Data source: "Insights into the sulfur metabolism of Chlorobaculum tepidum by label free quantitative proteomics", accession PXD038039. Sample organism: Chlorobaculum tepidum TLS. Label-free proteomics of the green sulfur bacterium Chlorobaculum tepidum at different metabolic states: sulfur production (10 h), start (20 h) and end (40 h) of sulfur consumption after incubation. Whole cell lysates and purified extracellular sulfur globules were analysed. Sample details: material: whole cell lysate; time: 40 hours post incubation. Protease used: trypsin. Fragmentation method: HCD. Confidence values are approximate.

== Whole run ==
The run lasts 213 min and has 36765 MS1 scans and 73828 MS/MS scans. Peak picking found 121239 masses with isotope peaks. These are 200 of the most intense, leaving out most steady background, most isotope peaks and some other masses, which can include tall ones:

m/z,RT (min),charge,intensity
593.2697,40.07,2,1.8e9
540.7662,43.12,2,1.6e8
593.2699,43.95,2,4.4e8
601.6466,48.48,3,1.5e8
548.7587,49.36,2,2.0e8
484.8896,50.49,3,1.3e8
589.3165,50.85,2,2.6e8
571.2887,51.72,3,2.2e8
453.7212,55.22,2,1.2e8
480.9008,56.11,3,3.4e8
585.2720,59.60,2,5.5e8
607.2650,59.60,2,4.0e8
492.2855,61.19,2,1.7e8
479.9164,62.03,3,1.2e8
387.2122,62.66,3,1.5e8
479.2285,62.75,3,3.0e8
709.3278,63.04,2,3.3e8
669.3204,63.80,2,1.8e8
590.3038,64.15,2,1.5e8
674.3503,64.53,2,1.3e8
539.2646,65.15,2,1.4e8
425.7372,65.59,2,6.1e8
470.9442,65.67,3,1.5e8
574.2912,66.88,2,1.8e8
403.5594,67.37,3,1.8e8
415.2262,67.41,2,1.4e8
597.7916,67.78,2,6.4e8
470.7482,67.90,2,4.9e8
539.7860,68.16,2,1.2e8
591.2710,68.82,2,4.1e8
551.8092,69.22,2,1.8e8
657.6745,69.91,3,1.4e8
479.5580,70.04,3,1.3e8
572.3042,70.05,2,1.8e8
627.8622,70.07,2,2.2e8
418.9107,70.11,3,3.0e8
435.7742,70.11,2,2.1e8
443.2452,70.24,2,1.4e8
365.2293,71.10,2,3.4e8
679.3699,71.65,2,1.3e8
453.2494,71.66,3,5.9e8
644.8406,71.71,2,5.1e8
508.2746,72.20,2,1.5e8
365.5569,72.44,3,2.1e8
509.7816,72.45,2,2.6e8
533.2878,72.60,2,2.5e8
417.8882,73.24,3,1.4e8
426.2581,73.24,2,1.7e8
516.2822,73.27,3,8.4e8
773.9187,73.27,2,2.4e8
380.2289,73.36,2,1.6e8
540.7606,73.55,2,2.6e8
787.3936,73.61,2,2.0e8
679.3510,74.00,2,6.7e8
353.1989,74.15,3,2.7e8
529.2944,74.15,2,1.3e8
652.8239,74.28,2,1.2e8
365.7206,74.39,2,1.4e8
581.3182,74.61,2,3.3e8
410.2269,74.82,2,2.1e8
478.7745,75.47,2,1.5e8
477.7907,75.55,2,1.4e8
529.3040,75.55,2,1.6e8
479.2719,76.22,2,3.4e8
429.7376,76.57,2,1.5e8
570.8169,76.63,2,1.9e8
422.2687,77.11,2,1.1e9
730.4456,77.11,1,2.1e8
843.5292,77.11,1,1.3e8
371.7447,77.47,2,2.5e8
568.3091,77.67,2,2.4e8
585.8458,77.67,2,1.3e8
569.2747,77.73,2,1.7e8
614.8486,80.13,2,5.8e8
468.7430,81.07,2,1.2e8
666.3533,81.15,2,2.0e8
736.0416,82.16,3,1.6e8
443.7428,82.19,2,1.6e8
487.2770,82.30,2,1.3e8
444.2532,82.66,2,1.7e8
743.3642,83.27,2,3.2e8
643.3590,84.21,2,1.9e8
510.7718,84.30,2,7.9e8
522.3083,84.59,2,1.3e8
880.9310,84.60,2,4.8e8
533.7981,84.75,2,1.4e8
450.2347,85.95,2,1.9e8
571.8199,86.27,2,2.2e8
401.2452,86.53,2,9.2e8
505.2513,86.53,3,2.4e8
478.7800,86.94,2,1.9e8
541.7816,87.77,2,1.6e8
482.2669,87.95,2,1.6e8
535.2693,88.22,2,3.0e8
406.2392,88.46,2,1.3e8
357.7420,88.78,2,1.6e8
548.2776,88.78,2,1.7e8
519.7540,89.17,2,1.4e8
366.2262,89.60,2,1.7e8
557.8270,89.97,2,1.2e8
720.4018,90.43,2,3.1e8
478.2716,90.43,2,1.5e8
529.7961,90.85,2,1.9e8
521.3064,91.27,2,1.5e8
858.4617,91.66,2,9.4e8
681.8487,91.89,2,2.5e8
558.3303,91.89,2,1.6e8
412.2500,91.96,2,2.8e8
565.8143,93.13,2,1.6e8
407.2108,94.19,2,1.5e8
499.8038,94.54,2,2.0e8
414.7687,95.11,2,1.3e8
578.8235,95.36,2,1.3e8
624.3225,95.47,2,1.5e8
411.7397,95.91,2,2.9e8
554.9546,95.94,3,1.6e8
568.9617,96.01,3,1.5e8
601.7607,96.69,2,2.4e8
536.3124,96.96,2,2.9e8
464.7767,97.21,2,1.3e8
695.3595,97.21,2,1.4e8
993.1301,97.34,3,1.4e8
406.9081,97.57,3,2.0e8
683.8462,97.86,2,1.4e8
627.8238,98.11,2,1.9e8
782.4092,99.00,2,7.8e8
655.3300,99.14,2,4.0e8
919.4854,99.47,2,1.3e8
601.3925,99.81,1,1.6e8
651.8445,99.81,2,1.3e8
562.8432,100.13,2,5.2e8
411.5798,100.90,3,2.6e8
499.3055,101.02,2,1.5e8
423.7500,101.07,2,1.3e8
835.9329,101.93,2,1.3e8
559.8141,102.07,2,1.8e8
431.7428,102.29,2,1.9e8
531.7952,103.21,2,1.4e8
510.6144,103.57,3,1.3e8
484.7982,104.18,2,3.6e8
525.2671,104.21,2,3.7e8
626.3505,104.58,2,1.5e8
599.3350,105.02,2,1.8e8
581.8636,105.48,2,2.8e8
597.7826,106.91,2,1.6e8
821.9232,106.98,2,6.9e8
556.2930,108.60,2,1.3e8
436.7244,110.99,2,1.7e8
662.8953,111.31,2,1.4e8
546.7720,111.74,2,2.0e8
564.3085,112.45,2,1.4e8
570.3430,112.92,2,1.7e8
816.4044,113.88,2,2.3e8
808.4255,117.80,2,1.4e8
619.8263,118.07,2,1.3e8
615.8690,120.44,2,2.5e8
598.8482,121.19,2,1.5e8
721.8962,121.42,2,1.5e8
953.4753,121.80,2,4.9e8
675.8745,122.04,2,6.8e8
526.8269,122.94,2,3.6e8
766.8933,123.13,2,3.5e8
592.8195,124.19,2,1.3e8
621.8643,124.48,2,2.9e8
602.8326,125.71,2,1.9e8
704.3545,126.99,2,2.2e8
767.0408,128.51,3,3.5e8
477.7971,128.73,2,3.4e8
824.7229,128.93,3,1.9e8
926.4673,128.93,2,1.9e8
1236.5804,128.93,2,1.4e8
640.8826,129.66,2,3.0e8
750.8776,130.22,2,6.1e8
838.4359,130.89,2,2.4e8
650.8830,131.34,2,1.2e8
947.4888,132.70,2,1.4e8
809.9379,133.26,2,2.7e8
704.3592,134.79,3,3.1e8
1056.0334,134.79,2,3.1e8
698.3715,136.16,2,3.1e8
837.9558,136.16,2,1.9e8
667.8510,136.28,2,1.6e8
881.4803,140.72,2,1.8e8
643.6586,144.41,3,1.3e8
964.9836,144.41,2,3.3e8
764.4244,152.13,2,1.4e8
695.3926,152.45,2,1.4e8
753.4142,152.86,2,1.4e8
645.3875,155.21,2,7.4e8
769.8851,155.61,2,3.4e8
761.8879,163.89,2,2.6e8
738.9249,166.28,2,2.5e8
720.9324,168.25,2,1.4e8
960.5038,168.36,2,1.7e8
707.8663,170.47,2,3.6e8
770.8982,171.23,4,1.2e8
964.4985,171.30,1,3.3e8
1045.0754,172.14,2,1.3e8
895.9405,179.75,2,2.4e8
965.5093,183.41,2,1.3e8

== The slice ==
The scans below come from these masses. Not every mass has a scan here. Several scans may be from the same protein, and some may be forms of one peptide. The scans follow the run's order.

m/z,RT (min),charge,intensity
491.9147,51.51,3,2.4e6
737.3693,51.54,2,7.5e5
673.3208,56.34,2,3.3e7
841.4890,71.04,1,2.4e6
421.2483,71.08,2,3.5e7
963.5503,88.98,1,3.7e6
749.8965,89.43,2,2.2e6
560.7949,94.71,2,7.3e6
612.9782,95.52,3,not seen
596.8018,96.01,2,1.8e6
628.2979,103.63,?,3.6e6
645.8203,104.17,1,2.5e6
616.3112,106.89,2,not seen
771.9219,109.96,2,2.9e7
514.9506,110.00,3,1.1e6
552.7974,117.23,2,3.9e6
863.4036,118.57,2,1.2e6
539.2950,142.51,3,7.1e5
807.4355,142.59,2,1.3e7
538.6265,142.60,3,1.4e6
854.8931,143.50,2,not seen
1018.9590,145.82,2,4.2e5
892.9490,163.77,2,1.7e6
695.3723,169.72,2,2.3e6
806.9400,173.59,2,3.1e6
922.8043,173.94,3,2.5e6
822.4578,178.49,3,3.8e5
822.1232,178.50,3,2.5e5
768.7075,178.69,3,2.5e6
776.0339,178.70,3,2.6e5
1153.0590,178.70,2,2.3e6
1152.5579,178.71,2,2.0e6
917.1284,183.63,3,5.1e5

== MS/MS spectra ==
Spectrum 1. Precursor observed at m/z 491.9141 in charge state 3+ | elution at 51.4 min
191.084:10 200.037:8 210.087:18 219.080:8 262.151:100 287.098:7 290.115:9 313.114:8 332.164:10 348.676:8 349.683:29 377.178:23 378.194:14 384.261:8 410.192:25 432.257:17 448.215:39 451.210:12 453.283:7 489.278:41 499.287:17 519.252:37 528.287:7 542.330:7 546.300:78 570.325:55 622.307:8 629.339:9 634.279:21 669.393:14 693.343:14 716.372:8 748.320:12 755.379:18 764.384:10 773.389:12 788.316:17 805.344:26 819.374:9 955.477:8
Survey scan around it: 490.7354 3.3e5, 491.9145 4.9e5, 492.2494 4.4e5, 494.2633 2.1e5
Peak labels: y2 +SR at 262.151, y3 +D at 377.178, y4 +A at 448.215, y5 +A at 519.252, y6 +D at 634.279, y7 +N at 748.320, y8 +G at 805.344, b4 at 384.261, b5 +D at 499.287, b6 +A at 570.325, b7 +V at 669.393, b10 +GND at 955.477, y8-NH3 at 788.316, a6 at 542.330, internal-GND at 287.098
Top candidate: KAIADAVGNDAADSR
Posterior probability: 99%

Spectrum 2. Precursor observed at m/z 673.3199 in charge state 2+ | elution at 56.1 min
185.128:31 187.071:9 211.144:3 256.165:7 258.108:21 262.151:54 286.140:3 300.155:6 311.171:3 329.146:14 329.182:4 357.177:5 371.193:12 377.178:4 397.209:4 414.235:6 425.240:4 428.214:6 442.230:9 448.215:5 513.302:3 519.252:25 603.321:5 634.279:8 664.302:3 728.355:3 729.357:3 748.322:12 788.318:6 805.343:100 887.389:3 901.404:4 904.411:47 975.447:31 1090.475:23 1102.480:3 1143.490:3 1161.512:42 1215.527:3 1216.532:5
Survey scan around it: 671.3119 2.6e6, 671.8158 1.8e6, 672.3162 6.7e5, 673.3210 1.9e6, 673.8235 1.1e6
Relative to scan 1, this peptide measures about 128.10 Da lighter. Recurring here: that scan's y2, y3, y4, y5, y6, y7 and y8. Moved by the same mass: scan 1's b4 to 256.165 (b3 here), b5 to 371.193 (b4 here), b6 to 442.230 (b5 here).
Peak labels: y2 +SR at 262.151, y3 +D at 377.178, y4 +A at 448.215, y5 +A at 519.252, y6 +D at 634.279, y7 +N at 748.322, y8 +G at 805.343, y9 +V at 904.411, y10 +A at 975.447, y11 +D at 1090.475, y12 +A at 1161.512, b2 +AI at 185.128, b3 +A at 256.165, b4 +D at 371.193, b5 +A at 442.230, y8-NH3 at 788.318, y9-NH3 at 887.389, a5 at 414.235, internal-AD at 187.071, internal-ADA at 258.108, internal-DAV at 286.140, internal-IAD at 300.155, internal-ADAV at 357.177
Top candidate: AIADAVGNDAADSR
Posterior probability: 99%

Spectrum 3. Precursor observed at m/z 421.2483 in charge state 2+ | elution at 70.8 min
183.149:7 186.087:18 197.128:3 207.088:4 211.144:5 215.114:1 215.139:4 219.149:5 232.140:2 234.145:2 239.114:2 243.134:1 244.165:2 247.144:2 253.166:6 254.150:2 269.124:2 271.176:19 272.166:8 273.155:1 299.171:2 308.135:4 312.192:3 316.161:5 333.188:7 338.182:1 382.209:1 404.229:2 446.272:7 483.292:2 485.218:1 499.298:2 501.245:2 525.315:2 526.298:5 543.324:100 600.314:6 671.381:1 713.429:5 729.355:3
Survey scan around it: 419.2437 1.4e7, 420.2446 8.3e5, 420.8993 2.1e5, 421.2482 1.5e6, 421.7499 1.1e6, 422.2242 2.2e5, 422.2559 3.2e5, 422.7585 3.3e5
Peak labels: y2 +GR at 232.140, y3 +T at 333.188, y4 +L at 446.272, y5 +P at 543.324, y5++ at 272.166, y7 +GI at 713.429, b3 +GAG at 186.087, b4 +I at 299.171, y2-NH3 at 215.114, y3-NH3 at 316.161, y5-H2O at 525.315, y5-NH3 at 526.298, a4 at 271.176, internal-IP-CO at 183.149, internal-LT-H2O at 197.128, internal-IP at 211.144, internal-LT at 215.139, internal-PLT at 312.192
Top candidate: GAGIPLTGR
Posterior probability: 99%

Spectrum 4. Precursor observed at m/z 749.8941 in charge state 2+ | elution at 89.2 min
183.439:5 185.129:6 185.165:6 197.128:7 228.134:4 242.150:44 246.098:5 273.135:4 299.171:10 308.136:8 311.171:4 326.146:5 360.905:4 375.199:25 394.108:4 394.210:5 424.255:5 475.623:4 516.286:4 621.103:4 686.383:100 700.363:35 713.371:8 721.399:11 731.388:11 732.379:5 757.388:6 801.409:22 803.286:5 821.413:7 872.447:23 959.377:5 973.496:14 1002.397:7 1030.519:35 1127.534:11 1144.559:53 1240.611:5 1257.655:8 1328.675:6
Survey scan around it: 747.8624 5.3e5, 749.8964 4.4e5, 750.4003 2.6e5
Peak labels: y3 +AER at 375.199, y6 +PLD at 700.363, y7 +T at 801.409, y8 +A at 872.447, y9 +T at 973.496, y10 +G at 1030.519, y11 +N at 1144.559, y13 +AI at 1328.675, b3 +AVA at 242.150, y11-NH3 at 1127.534, y12-NH3 at 1240.611, internal-AI at 185.129, internal-IN at 228.134, internal-AIN at 299.171
Top candidate: AVAINGTATPLDAER
Posterior probability: 99%

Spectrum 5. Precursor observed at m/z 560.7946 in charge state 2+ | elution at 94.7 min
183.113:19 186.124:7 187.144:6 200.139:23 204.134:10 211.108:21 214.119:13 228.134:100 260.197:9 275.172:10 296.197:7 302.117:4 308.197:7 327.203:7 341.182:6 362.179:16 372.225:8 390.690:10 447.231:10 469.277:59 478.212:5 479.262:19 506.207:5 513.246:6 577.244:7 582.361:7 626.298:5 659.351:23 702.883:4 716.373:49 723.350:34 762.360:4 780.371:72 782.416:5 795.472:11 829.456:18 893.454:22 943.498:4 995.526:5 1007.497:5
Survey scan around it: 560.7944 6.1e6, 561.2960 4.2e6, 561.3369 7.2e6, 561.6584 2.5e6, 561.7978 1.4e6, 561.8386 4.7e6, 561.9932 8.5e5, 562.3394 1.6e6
Peak labels: y2 +GK at 204.134, y3 +A at 275.172, y5 +GF at 479.262, y6 +M[Oxidation] at 626.298, y7 +P at 723.350, y7++ at 362.179, y8 +G at 780.371, y8++ at 390.690, y9 +I at 893.454, y9++ at 447.231, y10 +N at 1007.497, b2 +LN at 228.134, y2-H2O at 186.124, y7-CH4SO at 659.351, y8-CH4SO at 716.373, y9-CH4SO at 829.456, y10-CH4SO at 943.498, b2-NH3 at 211.108, b8-CH4SO at 782.416, a2 at 200.139, internal-GPM[Oxidation] at 302.117, internal-PM[Oxidation]GFAG at 577.244
Top candidate: LNIGPM[Oxidation]GFAGK
Posterior probability: 99%
Apparently also in the isolation window: GGVINVIPPQK/2 at m/z 561.34, with b3 at 214.119, b4 at 327.203, y3 at 372.225, y4 at 469.277, y5 at 582.361, y7 at 795.472

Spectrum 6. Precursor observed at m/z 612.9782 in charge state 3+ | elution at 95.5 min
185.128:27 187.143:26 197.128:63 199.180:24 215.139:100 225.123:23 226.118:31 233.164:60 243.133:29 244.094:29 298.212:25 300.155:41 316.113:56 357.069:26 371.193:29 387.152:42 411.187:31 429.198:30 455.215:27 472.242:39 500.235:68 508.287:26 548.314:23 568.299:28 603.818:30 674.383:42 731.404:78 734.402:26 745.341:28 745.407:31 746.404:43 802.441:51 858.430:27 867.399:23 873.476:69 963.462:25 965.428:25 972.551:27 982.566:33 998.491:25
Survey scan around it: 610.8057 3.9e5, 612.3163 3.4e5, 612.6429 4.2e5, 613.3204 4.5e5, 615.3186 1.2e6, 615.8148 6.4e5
Peak labels: y6 at 674.383, y7 +G at 731.404, y8 +A at 802.441, y9 +A at 873.476, y10 +V at 972.551, b2 +NE at 244.094
Top candidate: NEAGEYTVVAAGPTTSIR at M+1
Posterior probability: 90%

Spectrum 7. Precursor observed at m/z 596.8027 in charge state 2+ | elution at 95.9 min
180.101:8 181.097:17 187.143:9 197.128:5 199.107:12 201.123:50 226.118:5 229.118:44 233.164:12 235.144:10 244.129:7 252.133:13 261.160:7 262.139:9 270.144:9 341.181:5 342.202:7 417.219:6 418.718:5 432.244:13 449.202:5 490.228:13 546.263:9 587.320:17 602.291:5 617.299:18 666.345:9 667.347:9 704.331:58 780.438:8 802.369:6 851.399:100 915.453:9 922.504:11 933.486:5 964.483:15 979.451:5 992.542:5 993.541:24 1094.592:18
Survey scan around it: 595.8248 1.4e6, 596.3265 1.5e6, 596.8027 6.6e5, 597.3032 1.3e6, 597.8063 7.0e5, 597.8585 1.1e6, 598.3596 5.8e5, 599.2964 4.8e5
Peak labels: y3 +NQR at 417.219, y4 +E at 546.263, y5 +A at 617.299, y6 +S at 704.331, y7 +F at 851.399, y8 +I at 964.483, b2 +DL at 229.118, b3 +I at 342.202, a2 at 201.123, internal-IF-CO at 233.164, internal-IF at 261.160
Top candidate: DLIFSAENQR
Posterior probability: 99%

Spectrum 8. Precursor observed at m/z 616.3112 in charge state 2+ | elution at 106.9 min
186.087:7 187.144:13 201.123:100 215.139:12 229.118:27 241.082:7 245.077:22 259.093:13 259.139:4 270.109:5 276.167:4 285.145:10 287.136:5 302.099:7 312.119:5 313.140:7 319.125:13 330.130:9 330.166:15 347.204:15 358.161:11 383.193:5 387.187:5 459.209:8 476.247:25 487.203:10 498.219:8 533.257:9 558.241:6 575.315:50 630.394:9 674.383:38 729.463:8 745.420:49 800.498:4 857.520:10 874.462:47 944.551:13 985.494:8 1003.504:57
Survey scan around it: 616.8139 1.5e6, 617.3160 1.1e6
Peak labels: y2 +TR at 276.167, y3 +A at 347.204, y4 +E at 476.247, y5 +V at 575.315, y6 +V at 674.383, y7 +A at 745.420, y8 +E at 874.462, y9 +E at 1003.504, b2 +DI at 229.118, b3 +E at 358.161, b4 +E at 487.203, b5 +A at 558.241, y2-NH3 at 259.139, y9-H2O at 985.494, a2 at 201.123, a3 at 330.166, a4 at 459.209, internal-EE-H2O at 241.082, internal-EE at 259.093, internal-EEA-H2O at 312.119, internal-EEA at 330.130
Top candidate: DIEEAVVEATR
Posterior probability: 99%

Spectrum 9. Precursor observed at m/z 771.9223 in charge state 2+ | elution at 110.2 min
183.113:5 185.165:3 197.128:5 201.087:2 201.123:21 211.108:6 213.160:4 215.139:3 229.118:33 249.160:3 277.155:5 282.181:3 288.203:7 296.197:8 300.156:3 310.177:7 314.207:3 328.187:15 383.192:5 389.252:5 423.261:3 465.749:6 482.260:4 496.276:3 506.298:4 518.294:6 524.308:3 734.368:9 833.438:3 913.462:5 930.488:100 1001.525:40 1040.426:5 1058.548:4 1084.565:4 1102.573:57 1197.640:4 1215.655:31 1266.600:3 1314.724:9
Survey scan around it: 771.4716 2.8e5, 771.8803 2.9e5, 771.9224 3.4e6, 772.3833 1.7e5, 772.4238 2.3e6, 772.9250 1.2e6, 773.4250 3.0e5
Peak labels: y2 +IR at 288.203, y3 +T at 389.252, y4 +E at 518.294, y6 +SE at 734.368, y7 +V at 833.438, y8 +P at 930.488, y8++ at 465.749, y9 +A at 1001.525, y10 +T at 1102.573, y11 +L at 1215.655, y12 +V at 1314.724, b2 +EV at 229.118, b3 +V at 328.187, y8-NH3 at 913.462, y10-H2O at 1084.565, y11-H2O at 1197.640, b2-H2O at 211.108, b3-H2O at 310.177, b4-H2O at 423.261, b5-H2O at 524.308, a2 at 201.123, internal-VL-CO at 185.165, internal-PV at 197.128, internal-VL at 213.160, internal-LT at 215.139, internal-VLT-H2O at 296.197, internal-VLT at 314.207
Top candidate: EVVLTAPVSEETIR
Posterior probability: 99%

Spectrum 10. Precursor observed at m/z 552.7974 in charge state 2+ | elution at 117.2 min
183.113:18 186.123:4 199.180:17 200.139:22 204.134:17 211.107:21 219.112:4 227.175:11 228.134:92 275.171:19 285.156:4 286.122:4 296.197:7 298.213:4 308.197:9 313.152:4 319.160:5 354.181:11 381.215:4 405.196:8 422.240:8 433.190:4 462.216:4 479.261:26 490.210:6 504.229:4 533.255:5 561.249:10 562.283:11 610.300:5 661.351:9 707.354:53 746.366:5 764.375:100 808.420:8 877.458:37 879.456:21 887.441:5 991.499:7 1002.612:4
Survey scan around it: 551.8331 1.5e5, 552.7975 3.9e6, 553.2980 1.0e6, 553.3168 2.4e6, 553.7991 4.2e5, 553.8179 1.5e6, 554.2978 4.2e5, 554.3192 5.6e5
Compared with scan 5, this peptide measures about 15.99 Da lighter. Recurring here: that scan's b2, y2, y3 and y5. Shifted by that mass, divided by the ion's charge: scan 5's y6 to 610.300, y7 to 707.354, y7++ to 354.181, y8 to 764.375, y9 to 877.458.
Peak labels: y2 +GK at 204.134, y3 +A at 275.171, y4 +F at 422.240, y5 +G at 479.261, y6 +M at 610.300, y7 +P at 707.354, y7++ at 354.181, y8 +G at 764.375, y9 +I at 877.458, y10 +N at 991.499, b2 +LN at 228.134, y2-H2O at 186.123, b2-NH3 at 211.107, b4-NH3 at 381.215, a2 at 200.139, internal-FA at 219.112, internal-NIG at 285.156, internal-GPM at 286.122, internal-PMGF at 433.190, internal-PMGFA at 504.229, internal-PMGFAG at 561.249
Top candidate: LNIGPMGFAGK
Posterior probability: 99%
Apparently also in the isolation window: LLAFVGSVDGK/2 at m/z 553.32, with b2 at 227.175, b3 at 298.213, y3 at 319.160, y6 at 562.283, y7 at 661.351, y8 at 808.420, y9 at 879.456

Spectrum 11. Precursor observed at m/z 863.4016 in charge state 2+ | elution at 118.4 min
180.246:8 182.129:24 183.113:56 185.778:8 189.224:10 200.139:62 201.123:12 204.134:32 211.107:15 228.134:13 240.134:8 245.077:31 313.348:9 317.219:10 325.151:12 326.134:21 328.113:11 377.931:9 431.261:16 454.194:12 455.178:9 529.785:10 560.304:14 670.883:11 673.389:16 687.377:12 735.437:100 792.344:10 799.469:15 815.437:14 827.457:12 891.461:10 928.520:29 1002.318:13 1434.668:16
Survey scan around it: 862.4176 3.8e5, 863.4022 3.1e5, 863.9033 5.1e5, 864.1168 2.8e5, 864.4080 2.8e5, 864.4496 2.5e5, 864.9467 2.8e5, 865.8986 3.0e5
Peak labels: y2 +GK at 204.134, y3 +I at 317.219, y4 +N at 431.261, y5 +E at 560.304, y6 +L at 673.389, y8 +AM[Oxidation] at 891.461, b2 +QV at 228.134, y8-CH4SO at 827.457, y13-CH4SO at 1434.668, b2-NH3 at 211.107, b3-H2O at 325.151, b3-NH3 at 326.134, b4-H2O at 454.194, b4-NH3 at 455.178, a2 at 200.139
Top candidate: QVDEESFAM[Oxidation]LENIGK
Posterior probability: 99%

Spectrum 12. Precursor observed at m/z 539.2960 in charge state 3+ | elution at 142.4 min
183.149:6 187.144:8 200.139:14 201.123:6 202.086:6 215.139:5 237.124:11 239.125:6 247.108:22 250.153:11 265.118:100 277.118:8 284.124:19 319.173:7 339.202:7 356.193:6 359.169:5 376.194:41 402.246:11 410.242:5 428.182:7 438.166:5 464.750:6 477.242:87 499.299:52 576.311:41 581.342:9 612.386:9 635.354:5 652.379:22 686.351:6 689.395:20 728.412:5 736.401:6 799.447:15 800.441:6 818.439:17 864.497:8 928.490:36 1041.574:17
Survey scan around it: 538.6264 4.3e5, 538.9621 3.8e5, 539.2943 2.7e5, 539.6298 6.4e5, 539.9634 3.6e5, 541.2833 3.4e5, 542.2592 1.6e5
Peak labels: y4 at 402.246, y5 +P at 499.299, y5++ at 250.153, y6 +I at 612.386, b3 +NIQ at 356.193, a2 at 200.139
Top candidate: NIQYSLPADIPGLGR at M+2
Posterior probability: 70%
Close rivals: another sequence or form, probability 30%

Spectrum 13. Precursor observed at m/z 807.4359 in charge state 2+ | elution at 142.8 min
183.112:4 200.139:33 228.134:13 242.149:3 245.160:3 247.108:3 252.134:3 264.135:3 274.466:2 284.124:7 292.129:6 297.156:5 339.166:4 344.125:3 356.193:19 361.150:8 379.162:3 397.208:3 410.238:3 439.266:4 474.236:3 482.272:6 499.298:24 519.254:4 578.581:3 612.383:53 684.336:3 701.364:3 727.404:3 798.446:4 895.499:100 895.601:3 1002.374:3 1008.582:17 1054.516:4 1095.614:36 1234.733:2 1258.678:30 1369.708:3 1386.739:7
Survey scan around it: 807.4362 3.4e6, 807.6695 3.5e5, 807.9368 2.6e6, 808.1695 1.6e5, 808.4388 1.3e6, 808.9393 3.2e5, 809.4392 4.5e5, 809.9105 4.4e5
Peak labels: y5 at 499.298, y6 +I at 612.383, y7 +D at 727.404, y8 +A at 798.446, y9 +P at 895.499, y10 +L at 1008.582, y11 +S at 1095.614, y12 +Y at 1258.678, y13 +Q at 1386.739, b2 +NI at 228.134, b3 +Q at 356.193, b4 +Y at 519.254, y5-NH3 at 482.272, y13-NH3 at 1369.708, b3-NH3 at 339.166, b6-H2O at 701.364, a2 at 200.139, internal-IQ at 242.149, internal-QY-CO at 264.135, internal-PAD at 284.124, internal-QY at 292.129, internal-QYS-H2O at 361.150, internal-QYS at 379.162, internal-LPAD at 397.208
Top candidate: NIQYSLPADIPGLGR
Posterior probability: 99%

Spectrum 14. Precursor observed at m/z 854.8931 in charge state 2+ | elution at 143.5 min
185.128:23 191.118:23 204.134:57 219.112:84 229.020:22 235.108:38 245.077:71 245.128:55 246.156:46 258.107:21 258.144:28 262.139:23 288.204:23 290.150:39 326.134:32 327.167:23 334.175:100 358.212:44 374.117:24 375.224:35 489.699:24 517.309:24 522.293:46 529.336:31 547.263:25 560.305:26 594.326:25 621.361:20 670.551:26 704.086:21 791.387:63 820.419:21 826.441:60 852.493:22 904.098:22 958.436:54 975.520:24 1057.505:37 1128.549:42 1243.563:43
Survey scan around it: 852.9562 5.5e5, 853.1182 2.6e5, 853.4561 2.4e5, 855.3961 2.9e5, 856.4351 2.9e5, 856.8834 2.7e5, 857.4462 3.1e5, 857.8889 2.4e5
Peak labels: y2 +GK at 204.134, y5 +ENI at 560.305, y7 +M[Oxidation]L at 820.419, b3 +[Gln->pyro-Glu]-QVD at 326.134
Top candidate: [Gln->pyro-Glu]-QVDEESFAM[Oxidation]LENIGK
Posterior probability: 90%

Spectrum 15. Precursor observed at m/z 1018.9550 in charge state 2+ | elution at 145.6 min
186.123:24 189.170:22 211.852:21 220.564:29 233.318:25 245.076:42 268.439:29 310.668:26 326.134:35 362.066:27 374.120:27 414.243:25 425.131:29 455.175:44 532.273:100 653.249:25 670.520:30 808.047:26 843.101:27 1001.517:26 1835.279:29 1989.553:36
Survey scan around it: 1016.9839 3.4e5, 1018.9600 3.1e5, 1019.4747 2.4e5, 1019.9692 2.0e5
Peak labels: y5 at 532.273, y9 at 1001.517, b3 +[Gln->pyro-Glu]-QVD at 326.134, b4 +E at 455.175, b6-H2O at 653.249, internal-DEE at 374.120
Top candidate: [Gln->pyro-Glu]-QVDEESFAM[Oxidation]LENIGKEQA
Posterior probability: 60%
Close rivals: another sequence or form, probability 40%

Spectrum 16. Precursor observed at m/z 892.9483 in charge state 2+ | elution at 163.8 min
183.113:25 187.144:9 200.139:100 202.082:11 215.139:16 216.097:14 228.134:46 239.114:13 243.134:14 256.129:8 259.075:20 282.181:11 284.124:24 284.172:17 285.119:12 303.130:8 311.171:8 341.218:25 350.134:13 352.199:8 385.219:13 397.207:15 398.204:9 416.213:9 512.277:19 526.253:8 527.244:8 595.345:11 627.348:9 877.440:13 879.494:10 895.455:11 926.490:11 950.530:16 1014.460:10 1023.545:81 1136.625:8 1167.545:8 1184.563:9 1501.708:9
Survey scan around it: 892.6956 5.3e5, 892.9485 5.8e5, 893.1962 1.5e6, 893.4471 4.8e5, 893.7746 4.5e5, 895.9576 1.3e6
Peak labels: -
Top candidate: no peptide assigned
Several fragments fit a peptide of similar m/z: NLLSNTIEITSQNHGFAVEM[Oxidation]ESLPGELELTHK/4 at m/z 892.70, with b2 at 228.134, y2 at 284.172, b3 at 341.218, y3 at 385.219, y5 at 627.348, y8 at 926.490, y9 at 1023.545, y10 at 1136.625

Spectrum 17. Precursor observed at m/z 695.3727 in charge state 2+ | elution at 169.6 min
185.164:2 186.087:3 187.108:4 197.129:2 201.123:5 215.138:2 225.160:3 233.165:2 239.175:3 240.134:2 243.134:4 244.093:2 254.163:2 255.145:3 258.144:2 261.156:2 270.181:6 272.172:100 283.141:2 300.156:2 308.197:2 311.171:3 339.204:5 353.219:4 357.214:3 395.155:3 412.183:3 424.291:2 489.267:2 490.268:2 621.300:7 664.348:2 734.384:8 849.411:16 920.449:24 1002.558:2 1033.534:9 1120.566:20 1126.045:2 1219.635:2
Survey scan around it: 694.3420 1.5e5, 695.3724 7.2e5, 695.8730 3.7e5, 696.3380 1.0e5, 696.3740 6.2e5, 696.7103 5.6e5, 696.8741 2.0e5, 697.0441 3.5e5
Peak labels: y2 +PR at 272.172, y5 +FSD at 621.300, y6 +I at 734.384, y7 +D at 849.411, y8 +A at 920.449, y9 +L at 1033.534, y10 +S at 1120.566, y11 +V at 1219.635, b3 +GLV at 270.181, b4 +S at 357.214, y2-H2O at 254.163, y2-NH3 at 255.145, b4-H2O at 339.204, internal-VS at 187.108, internal-SL at 201.123, internal-LAD at 300.156
Top candidate: GLVSLADIFSDPR
Posterior probability: 99%

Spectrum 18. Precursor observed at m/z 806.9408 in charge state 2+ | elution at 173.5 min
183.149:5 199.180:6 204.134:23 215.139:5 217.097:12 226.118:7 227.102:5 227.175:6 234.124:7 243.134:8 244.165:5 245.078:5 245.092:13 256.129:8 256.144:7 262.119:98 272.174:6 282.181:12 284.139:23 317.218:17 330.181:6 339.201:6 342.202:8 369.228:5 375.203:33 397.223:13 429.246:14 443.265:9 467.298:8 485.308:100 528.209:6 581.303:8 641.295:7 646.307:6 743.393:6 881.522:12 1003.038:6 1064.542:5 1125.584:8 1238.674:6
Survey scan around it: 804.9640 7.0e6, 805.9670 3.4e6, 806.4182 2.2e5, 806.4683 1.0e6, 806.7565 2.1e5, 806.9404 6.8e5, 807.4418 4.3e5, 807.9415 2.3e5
Peak labels: y2 +GK at 204.134, y3 +I at 317.218, y5 +PA at 485.308, y8 +PWI at 881.522, y10 +DE at 1125.584, y11 +I at 1238.674, b2 +FN at 262.119, b3 +L at 375.203, b2-NH3 at 245.092, a2 at 234.124, internal-LI-CO at 199.180, internal-EP at 227.102, internal-LI at 227.175, internal-DE at 245.078, internal-PW-CO at 256.144, internal-IPA at 282.181, internal-PW at 284.139, internal-PAIG at 339.201, internal-LID at 342.202, internal-PWI at 397.223, internal-DEPW at 528.209
Top candidate: FNLIDEPWIPAIGK
Posterior probability: 99%

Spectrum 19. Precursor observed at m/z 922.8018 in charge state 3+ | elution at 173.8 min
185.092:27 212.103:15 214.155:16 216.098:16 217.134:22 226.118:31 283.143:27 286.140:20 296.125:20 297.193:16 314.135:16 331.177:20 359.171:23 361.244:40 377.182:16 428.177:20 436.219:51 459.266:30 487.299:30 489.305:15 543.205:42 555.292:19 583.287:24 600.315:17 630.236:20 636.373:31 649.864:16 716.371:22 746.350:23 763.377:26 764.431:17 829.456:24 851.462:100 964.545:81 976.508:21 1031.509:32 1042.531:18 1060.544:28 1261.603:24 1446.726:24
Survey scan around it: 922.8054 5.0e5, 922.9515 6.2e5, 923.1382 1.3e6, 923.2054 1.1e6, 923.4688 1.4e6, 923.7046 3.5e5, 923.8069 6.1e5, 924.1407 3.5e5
Peak labels: y3 +TLK at 361.244, y4 +Q at 489.305, y5 +F at 636.373, y6 +Q at 764.431, y7 +S at 851.462, y8 +L at 964.545, b6 at 600.315, b7 +Y at 763.377, b10 +PSL at 1060.544, b5-NH3 at 436.219, b6-NH3 at 583.287, b7-NH3 at 746.350, b10-H2O at 1042.531, a2 at 214.155, internal-PS at 185.092, internal-GPG at 212.103, internal-SQ at 216.098, internal-PSE-H2O at 296.125, internal-PSE at 314.135, internal-GPGF at 359.171, internal-FQT at 377.182, internal-PSEN at 428.177, internal-PSEND at 543.205, internal-PSENDS at 630.236
Top candidate: QIGPGFYPSLPSENDSILSQFQTLK
Posterior probability: 90%

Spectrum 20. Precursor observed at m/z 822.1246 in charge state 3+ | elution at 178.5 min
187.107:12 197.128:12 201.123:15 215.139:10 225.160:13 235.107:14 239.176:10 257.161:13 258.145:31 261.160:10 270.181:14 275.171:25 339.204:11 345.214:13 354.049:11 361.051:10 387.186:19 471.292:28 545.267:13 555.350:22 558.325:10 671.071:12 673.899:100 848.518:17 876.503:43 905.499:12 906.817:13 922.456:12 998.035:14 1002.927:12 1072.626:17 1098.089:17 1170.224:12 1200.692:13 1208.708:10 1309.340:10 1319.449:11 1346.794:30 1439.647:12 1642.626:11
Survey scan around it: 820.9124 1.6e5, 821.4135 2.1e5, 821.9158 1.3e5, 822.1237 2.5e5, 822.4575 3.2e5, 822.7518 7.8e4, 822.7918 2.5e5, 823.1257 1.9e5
Peak labels: y2 +QK at 275.171, y4 +PV at 471.292, y13 at 1346.794, y13++ at 673.899, y19++ at 998.035, y21++ +SL at 1098.089, b3 +GLV at 270.181, y2-H2O at 257.161, y2-NH3 at 258.145, b4-H2O at 339.204, internal-SLAD at 387.186
Top candidate: GLVSLADIFSDPRIPALGGNPVQK
Posterior probability: 60%
Close rivals: another sequence or form, probability 40%

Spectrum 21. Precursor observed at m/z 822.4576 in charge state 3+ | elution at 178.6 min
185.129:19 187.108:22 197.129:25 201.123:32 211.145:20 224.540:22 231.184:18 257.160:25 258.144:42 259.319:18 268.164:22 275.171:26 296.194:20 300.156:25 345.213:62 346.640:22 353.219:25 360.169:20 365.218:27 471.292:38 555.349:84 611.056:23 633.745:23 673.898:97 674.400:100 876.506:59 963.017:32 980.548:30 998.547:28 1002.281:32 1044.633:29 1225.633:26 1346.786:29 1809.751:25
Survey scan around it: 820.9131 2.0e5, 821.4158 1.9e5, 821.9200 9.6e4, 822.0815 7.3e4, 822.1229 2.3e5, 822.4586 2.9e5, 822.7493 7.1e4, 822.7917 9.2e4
Peak labels: y2 +QK at 275.171, y4 +PV at 471.292, y10 at 980.548, y13 +PRI at 1346.786, y13++ at 673.898, y2-H2O at 257.160, y2-NH3 at 258.144, internal-LAD at 300.156, y13++ 13C at 674.400
Top candidate: GLVSLADIFSDPRIPALGGNPVQK at M+1
Posterior probability: 60%
Close rivals: another sequence or form, probability 40%

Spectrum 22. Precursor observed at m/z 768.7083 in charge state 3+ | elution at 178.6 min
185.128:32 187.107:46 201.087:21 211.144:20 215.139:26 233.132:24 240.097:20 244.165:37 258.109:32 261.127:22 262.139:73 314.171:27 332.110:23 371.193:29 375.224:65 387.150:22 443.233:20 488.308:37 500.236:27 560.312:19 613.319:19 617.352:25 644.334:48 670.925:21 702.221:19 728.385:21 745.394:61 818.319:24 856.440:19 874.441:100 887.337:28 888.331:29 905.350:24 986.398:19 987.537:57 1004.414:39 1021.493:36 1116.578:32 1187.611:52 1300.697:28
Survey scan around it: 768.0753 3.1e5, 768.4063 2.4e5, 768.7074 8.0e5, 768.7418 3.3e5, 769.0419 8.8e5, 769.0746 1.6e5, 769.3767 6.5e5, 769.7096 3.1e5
Peak labels: y2 +DK at 262.139, y3 +L at 375.224, y4 +I at 488.308, y5 +E at 617.352, y7 +EQ at 874.441, y8 +L at 987.537, y9 +E at 1116.578, y10 +A at 1187.611, y11 +L at 1300.697, b2 +SV at 187.107, b9 at 905.350, b10 +V at 1004.414, y6-NH3 at 728.385, y7-H2O at 856.440, b9-H2O at 887.337, b9-NH3 at 888.331, b10-H2O at 986.398, internal-LA at 185.128, internal-AE at 201.087, internal-EQ-H2O at 240.097, internal-EQ at 258.109, internal-LAE at 314.171, internal-DDT at 332.110, internal-LEQ at 371.193, internal-EQE at 387.150, internal-ELEQ at 500.236
Top candidate: SVDDTNSDAVLAELEQEILDK
Posterior probability: 99%

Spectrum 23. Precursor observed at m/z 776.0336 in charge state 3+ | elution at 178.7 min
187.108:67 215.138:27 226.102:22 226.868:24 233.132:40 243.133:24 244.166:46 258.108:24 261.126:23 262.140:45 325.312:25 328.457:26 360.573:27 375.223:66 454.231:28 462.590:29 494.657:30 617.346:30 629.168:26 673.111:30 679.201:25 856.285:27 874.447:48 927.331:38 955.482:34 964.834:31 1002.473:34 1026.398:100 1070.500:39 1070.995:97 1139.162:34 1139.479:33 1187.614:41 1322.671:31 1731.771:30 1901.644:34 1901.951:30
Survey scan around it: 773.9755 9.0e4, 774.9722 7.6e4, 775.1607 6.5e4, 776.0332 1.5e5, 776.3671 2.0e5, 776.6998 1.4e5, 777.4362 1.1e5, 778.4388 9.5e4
Compared with scan 22, the neutral mass is about 21.98 Da heavier. Recurring here: that scan's b2, y2, y3, y5, y7 and y10. Moved by the same mass: that scan's b9 to 927.331, b10 to 1026.398.
Peak labels: y2 +DK at 262.140, y3 +L at 375.223, y5 +EI at 617.346, y7 +EQ at 874.447, y10 +AEL at 1187.614, y17++ at 955.482, y19++ +DD at 1070.500, b2 +SV at 187.108, b8 at 856.285, b9 +A at 927.331, b10 +V at 1026.398, b11 +L at 1139.479, internal-EL-CO at 215.138, internal-EL at 243.133, internal-EQ at 258.108, y19++ 13C at 1070.995
Top candidate: SVDDTNSDAVLAELEQEILDK, carrying a sodium ion in place of a proton (+21.982 Da) at an undetermined site
Posterior probability: 90%

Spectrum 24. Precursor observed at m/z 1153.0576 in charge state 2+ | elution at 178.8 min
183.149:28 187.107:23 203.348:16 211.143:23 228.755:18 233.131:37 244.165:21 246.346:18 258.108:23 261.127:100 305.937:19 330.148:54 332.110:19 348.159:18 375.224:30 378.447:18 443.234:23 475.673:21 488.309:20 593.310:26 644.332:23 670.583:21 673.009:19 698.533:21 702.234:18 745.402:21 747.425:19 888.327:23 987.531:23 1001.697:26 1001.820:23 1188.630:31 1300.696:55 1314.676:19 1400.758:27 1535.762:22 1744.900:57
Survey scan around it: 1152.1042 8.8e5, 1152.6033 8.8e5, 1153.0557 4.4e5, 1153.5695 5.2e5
Peak labels: y3 +LDK at 375.224, y4 +I at 488.309, y6 +QE at 745.402, y8 +LE at 987.531, y11 +LAE at 1300.696, b2 +SV at 187.107, b9-NH3 at 888.327
Top candidate: SVDDTNSDAVLAELEQEILDK at M+1
Posterior probability: 85%
Close rivals: another sequence or form, probability 15%

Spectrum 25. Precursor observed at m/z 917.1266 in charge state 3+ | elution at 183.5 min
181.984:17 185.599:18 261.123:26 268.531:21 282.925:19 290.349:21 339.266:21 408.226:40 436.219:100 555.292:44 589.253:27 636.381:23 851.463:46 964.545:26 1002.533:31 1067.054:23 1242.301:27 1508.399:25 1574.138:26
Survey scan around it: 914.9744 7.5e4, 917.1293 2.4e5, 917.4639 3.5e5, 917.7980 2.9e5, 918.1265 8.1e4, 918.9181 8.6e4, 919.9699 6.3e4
Relative to scan 19, the neutral mass is about 17.03 Da lighter. The peaks in common include scan 19's y5, y7 and y8.
Peak labels: y5 at 636.381, y7 +SQ at 851.463, y8 +L at 964.545, y18++ at 1002.533, b5 at 436.219, a5 at 408.226
Top candidate: [Gln->pyro-Glu]-QIGPGFYPSLPSENDSILSQFQTLK
Posterior probability: 60%
Close rivals: another sequence or form, probability 40%

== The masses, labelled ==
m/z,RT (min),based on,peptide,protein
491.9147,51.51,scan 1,KAIADAVGNDAADSR,fumA
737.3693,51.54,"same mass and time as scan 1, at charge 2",KAIADAVGNDAADSR,fumA
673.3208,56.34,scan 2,AIADAVGNDAADSR,fumA
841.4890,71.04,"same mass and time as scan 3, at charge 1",GAGIPLTGR,fumA
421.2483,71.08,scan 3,GAGIPLTGR,fumA
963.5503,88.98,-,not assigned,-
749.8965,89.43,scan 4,AVAINGTATPLDAER,DUF452 family protein (Q8KGB8)
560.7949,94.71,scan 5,LNIGPM[Oxidation]GFAGK,fumA
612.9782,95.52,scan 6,NEAGEYTVVAAGPTTSIR at M+1,fumA
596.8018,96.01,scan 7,DLIFSAENQR,DUF452 family protein (Q8KGB8)
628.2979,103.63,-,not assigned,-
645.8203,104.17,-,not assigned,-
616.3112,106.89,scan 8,DIEEAVVEATR,fumA
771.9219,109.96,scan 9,EVVLTAPVSEETIR,fumA
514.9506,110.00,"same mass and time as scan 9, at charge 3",EVVLTAPVSEETIR,fumA
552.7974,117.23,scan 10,LNIGPMGFAGK,fumA
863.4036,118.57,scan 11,QVDEESFAM[Oxidation]LENIGK,fumA
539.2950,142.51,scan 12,NIQYSLPADIPGLGR at M+2 (uncertain),"fumA, if the peptide is right"
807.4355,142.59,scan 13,NIQYSLPADIPGLGR,fumA
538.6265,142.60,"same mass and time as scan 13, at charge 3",NIQYSLPADIPGLGR,fumA
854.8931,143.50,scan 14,[Gln->pyro-Glu]-QVDEESFAM[Oxidation]LENIGK,fumA
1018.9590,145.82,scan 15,[Gln->pyro-Glu]-QVDEESFAM[Oxidation]LENIGKEQA (uncertain),"fumA, if the peptide is right"
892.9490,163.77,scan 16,not assigned,-
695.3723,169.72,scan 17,GLVSLADIFSDPR,"CRISPR-associated protein, CT1972 family (Q8KB26)"
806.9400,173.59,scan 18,FNLIDEPWIPAIGK,"CRISPR-associated protein, CT1972 family (Q8KB26)"
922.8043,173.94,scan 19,QIGPGFYPSLPSENDSILSQFQTLK,"CRISPR-associated protein, CT1972 family (Q8KB26)"
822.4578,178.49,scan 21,GLVSLADIFSDPRIPALGGNPVQK at M+1 (uncertain),"CRISPR-associated protein, CT1972 family (Q8KB26), if the peptide is right"
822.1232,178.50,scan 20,GLVSLADIFSDPRIPALGGNPVQK (uncertain),"CRISPR-associated protein, CT1972 family (Q8KB26), if the peptide is right"
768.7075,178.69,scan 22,SVDDTNSDAVLAELEQEILDK,fumA
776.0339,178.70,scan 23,"SVDDTNSDAVLAELEQEILDK, carrying a sodium ion in place of a proton (+21.982 Da) at an undetermined site",fumA
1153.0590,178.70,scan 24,SVDDTNSDAVLAELEQEILDK at M+1,fumA
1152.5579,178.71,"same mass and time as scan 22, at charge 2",SVDDTNSDAVLAELEQEILDK,fumA
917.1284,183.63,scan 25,[Gln->pyro-Glu]-QIGPGFYPSLPSENDSILSQFQTLK (uncertain),"CRISPR-associated protein, CT1972 family (Q8KB26), if the peptide is right"

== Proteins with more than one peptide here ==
- Scans 1, 2, 3, 5, 6, 8, 9, 10, 11, 13, 14, 22, 23 and 24: 10 peptides of Fumarate hydratase class I (fumA, Q8KE57). These scans cover residues 18-32, 79-89, 142-156, 207-227, 231-241, 301-323, 374-391 and 486-500 of its 503 residues. Scans 12 and 15 may belong here too.
- Scans 4 and 7: 2 peptides of DUF452 family protein (CT0050, Q8KGB8). These scans cover residues 85-99 and 179-188 of its 220 residues.
- Scans 17, 18 and 19: 3 peptides of CRISPR-associated protein, CT1972 family (CT1972, Q8KB26). These scans cover residues 5-31 and 123-147 of its 530 residues. Scans 20, 21 and 25 may belong here too.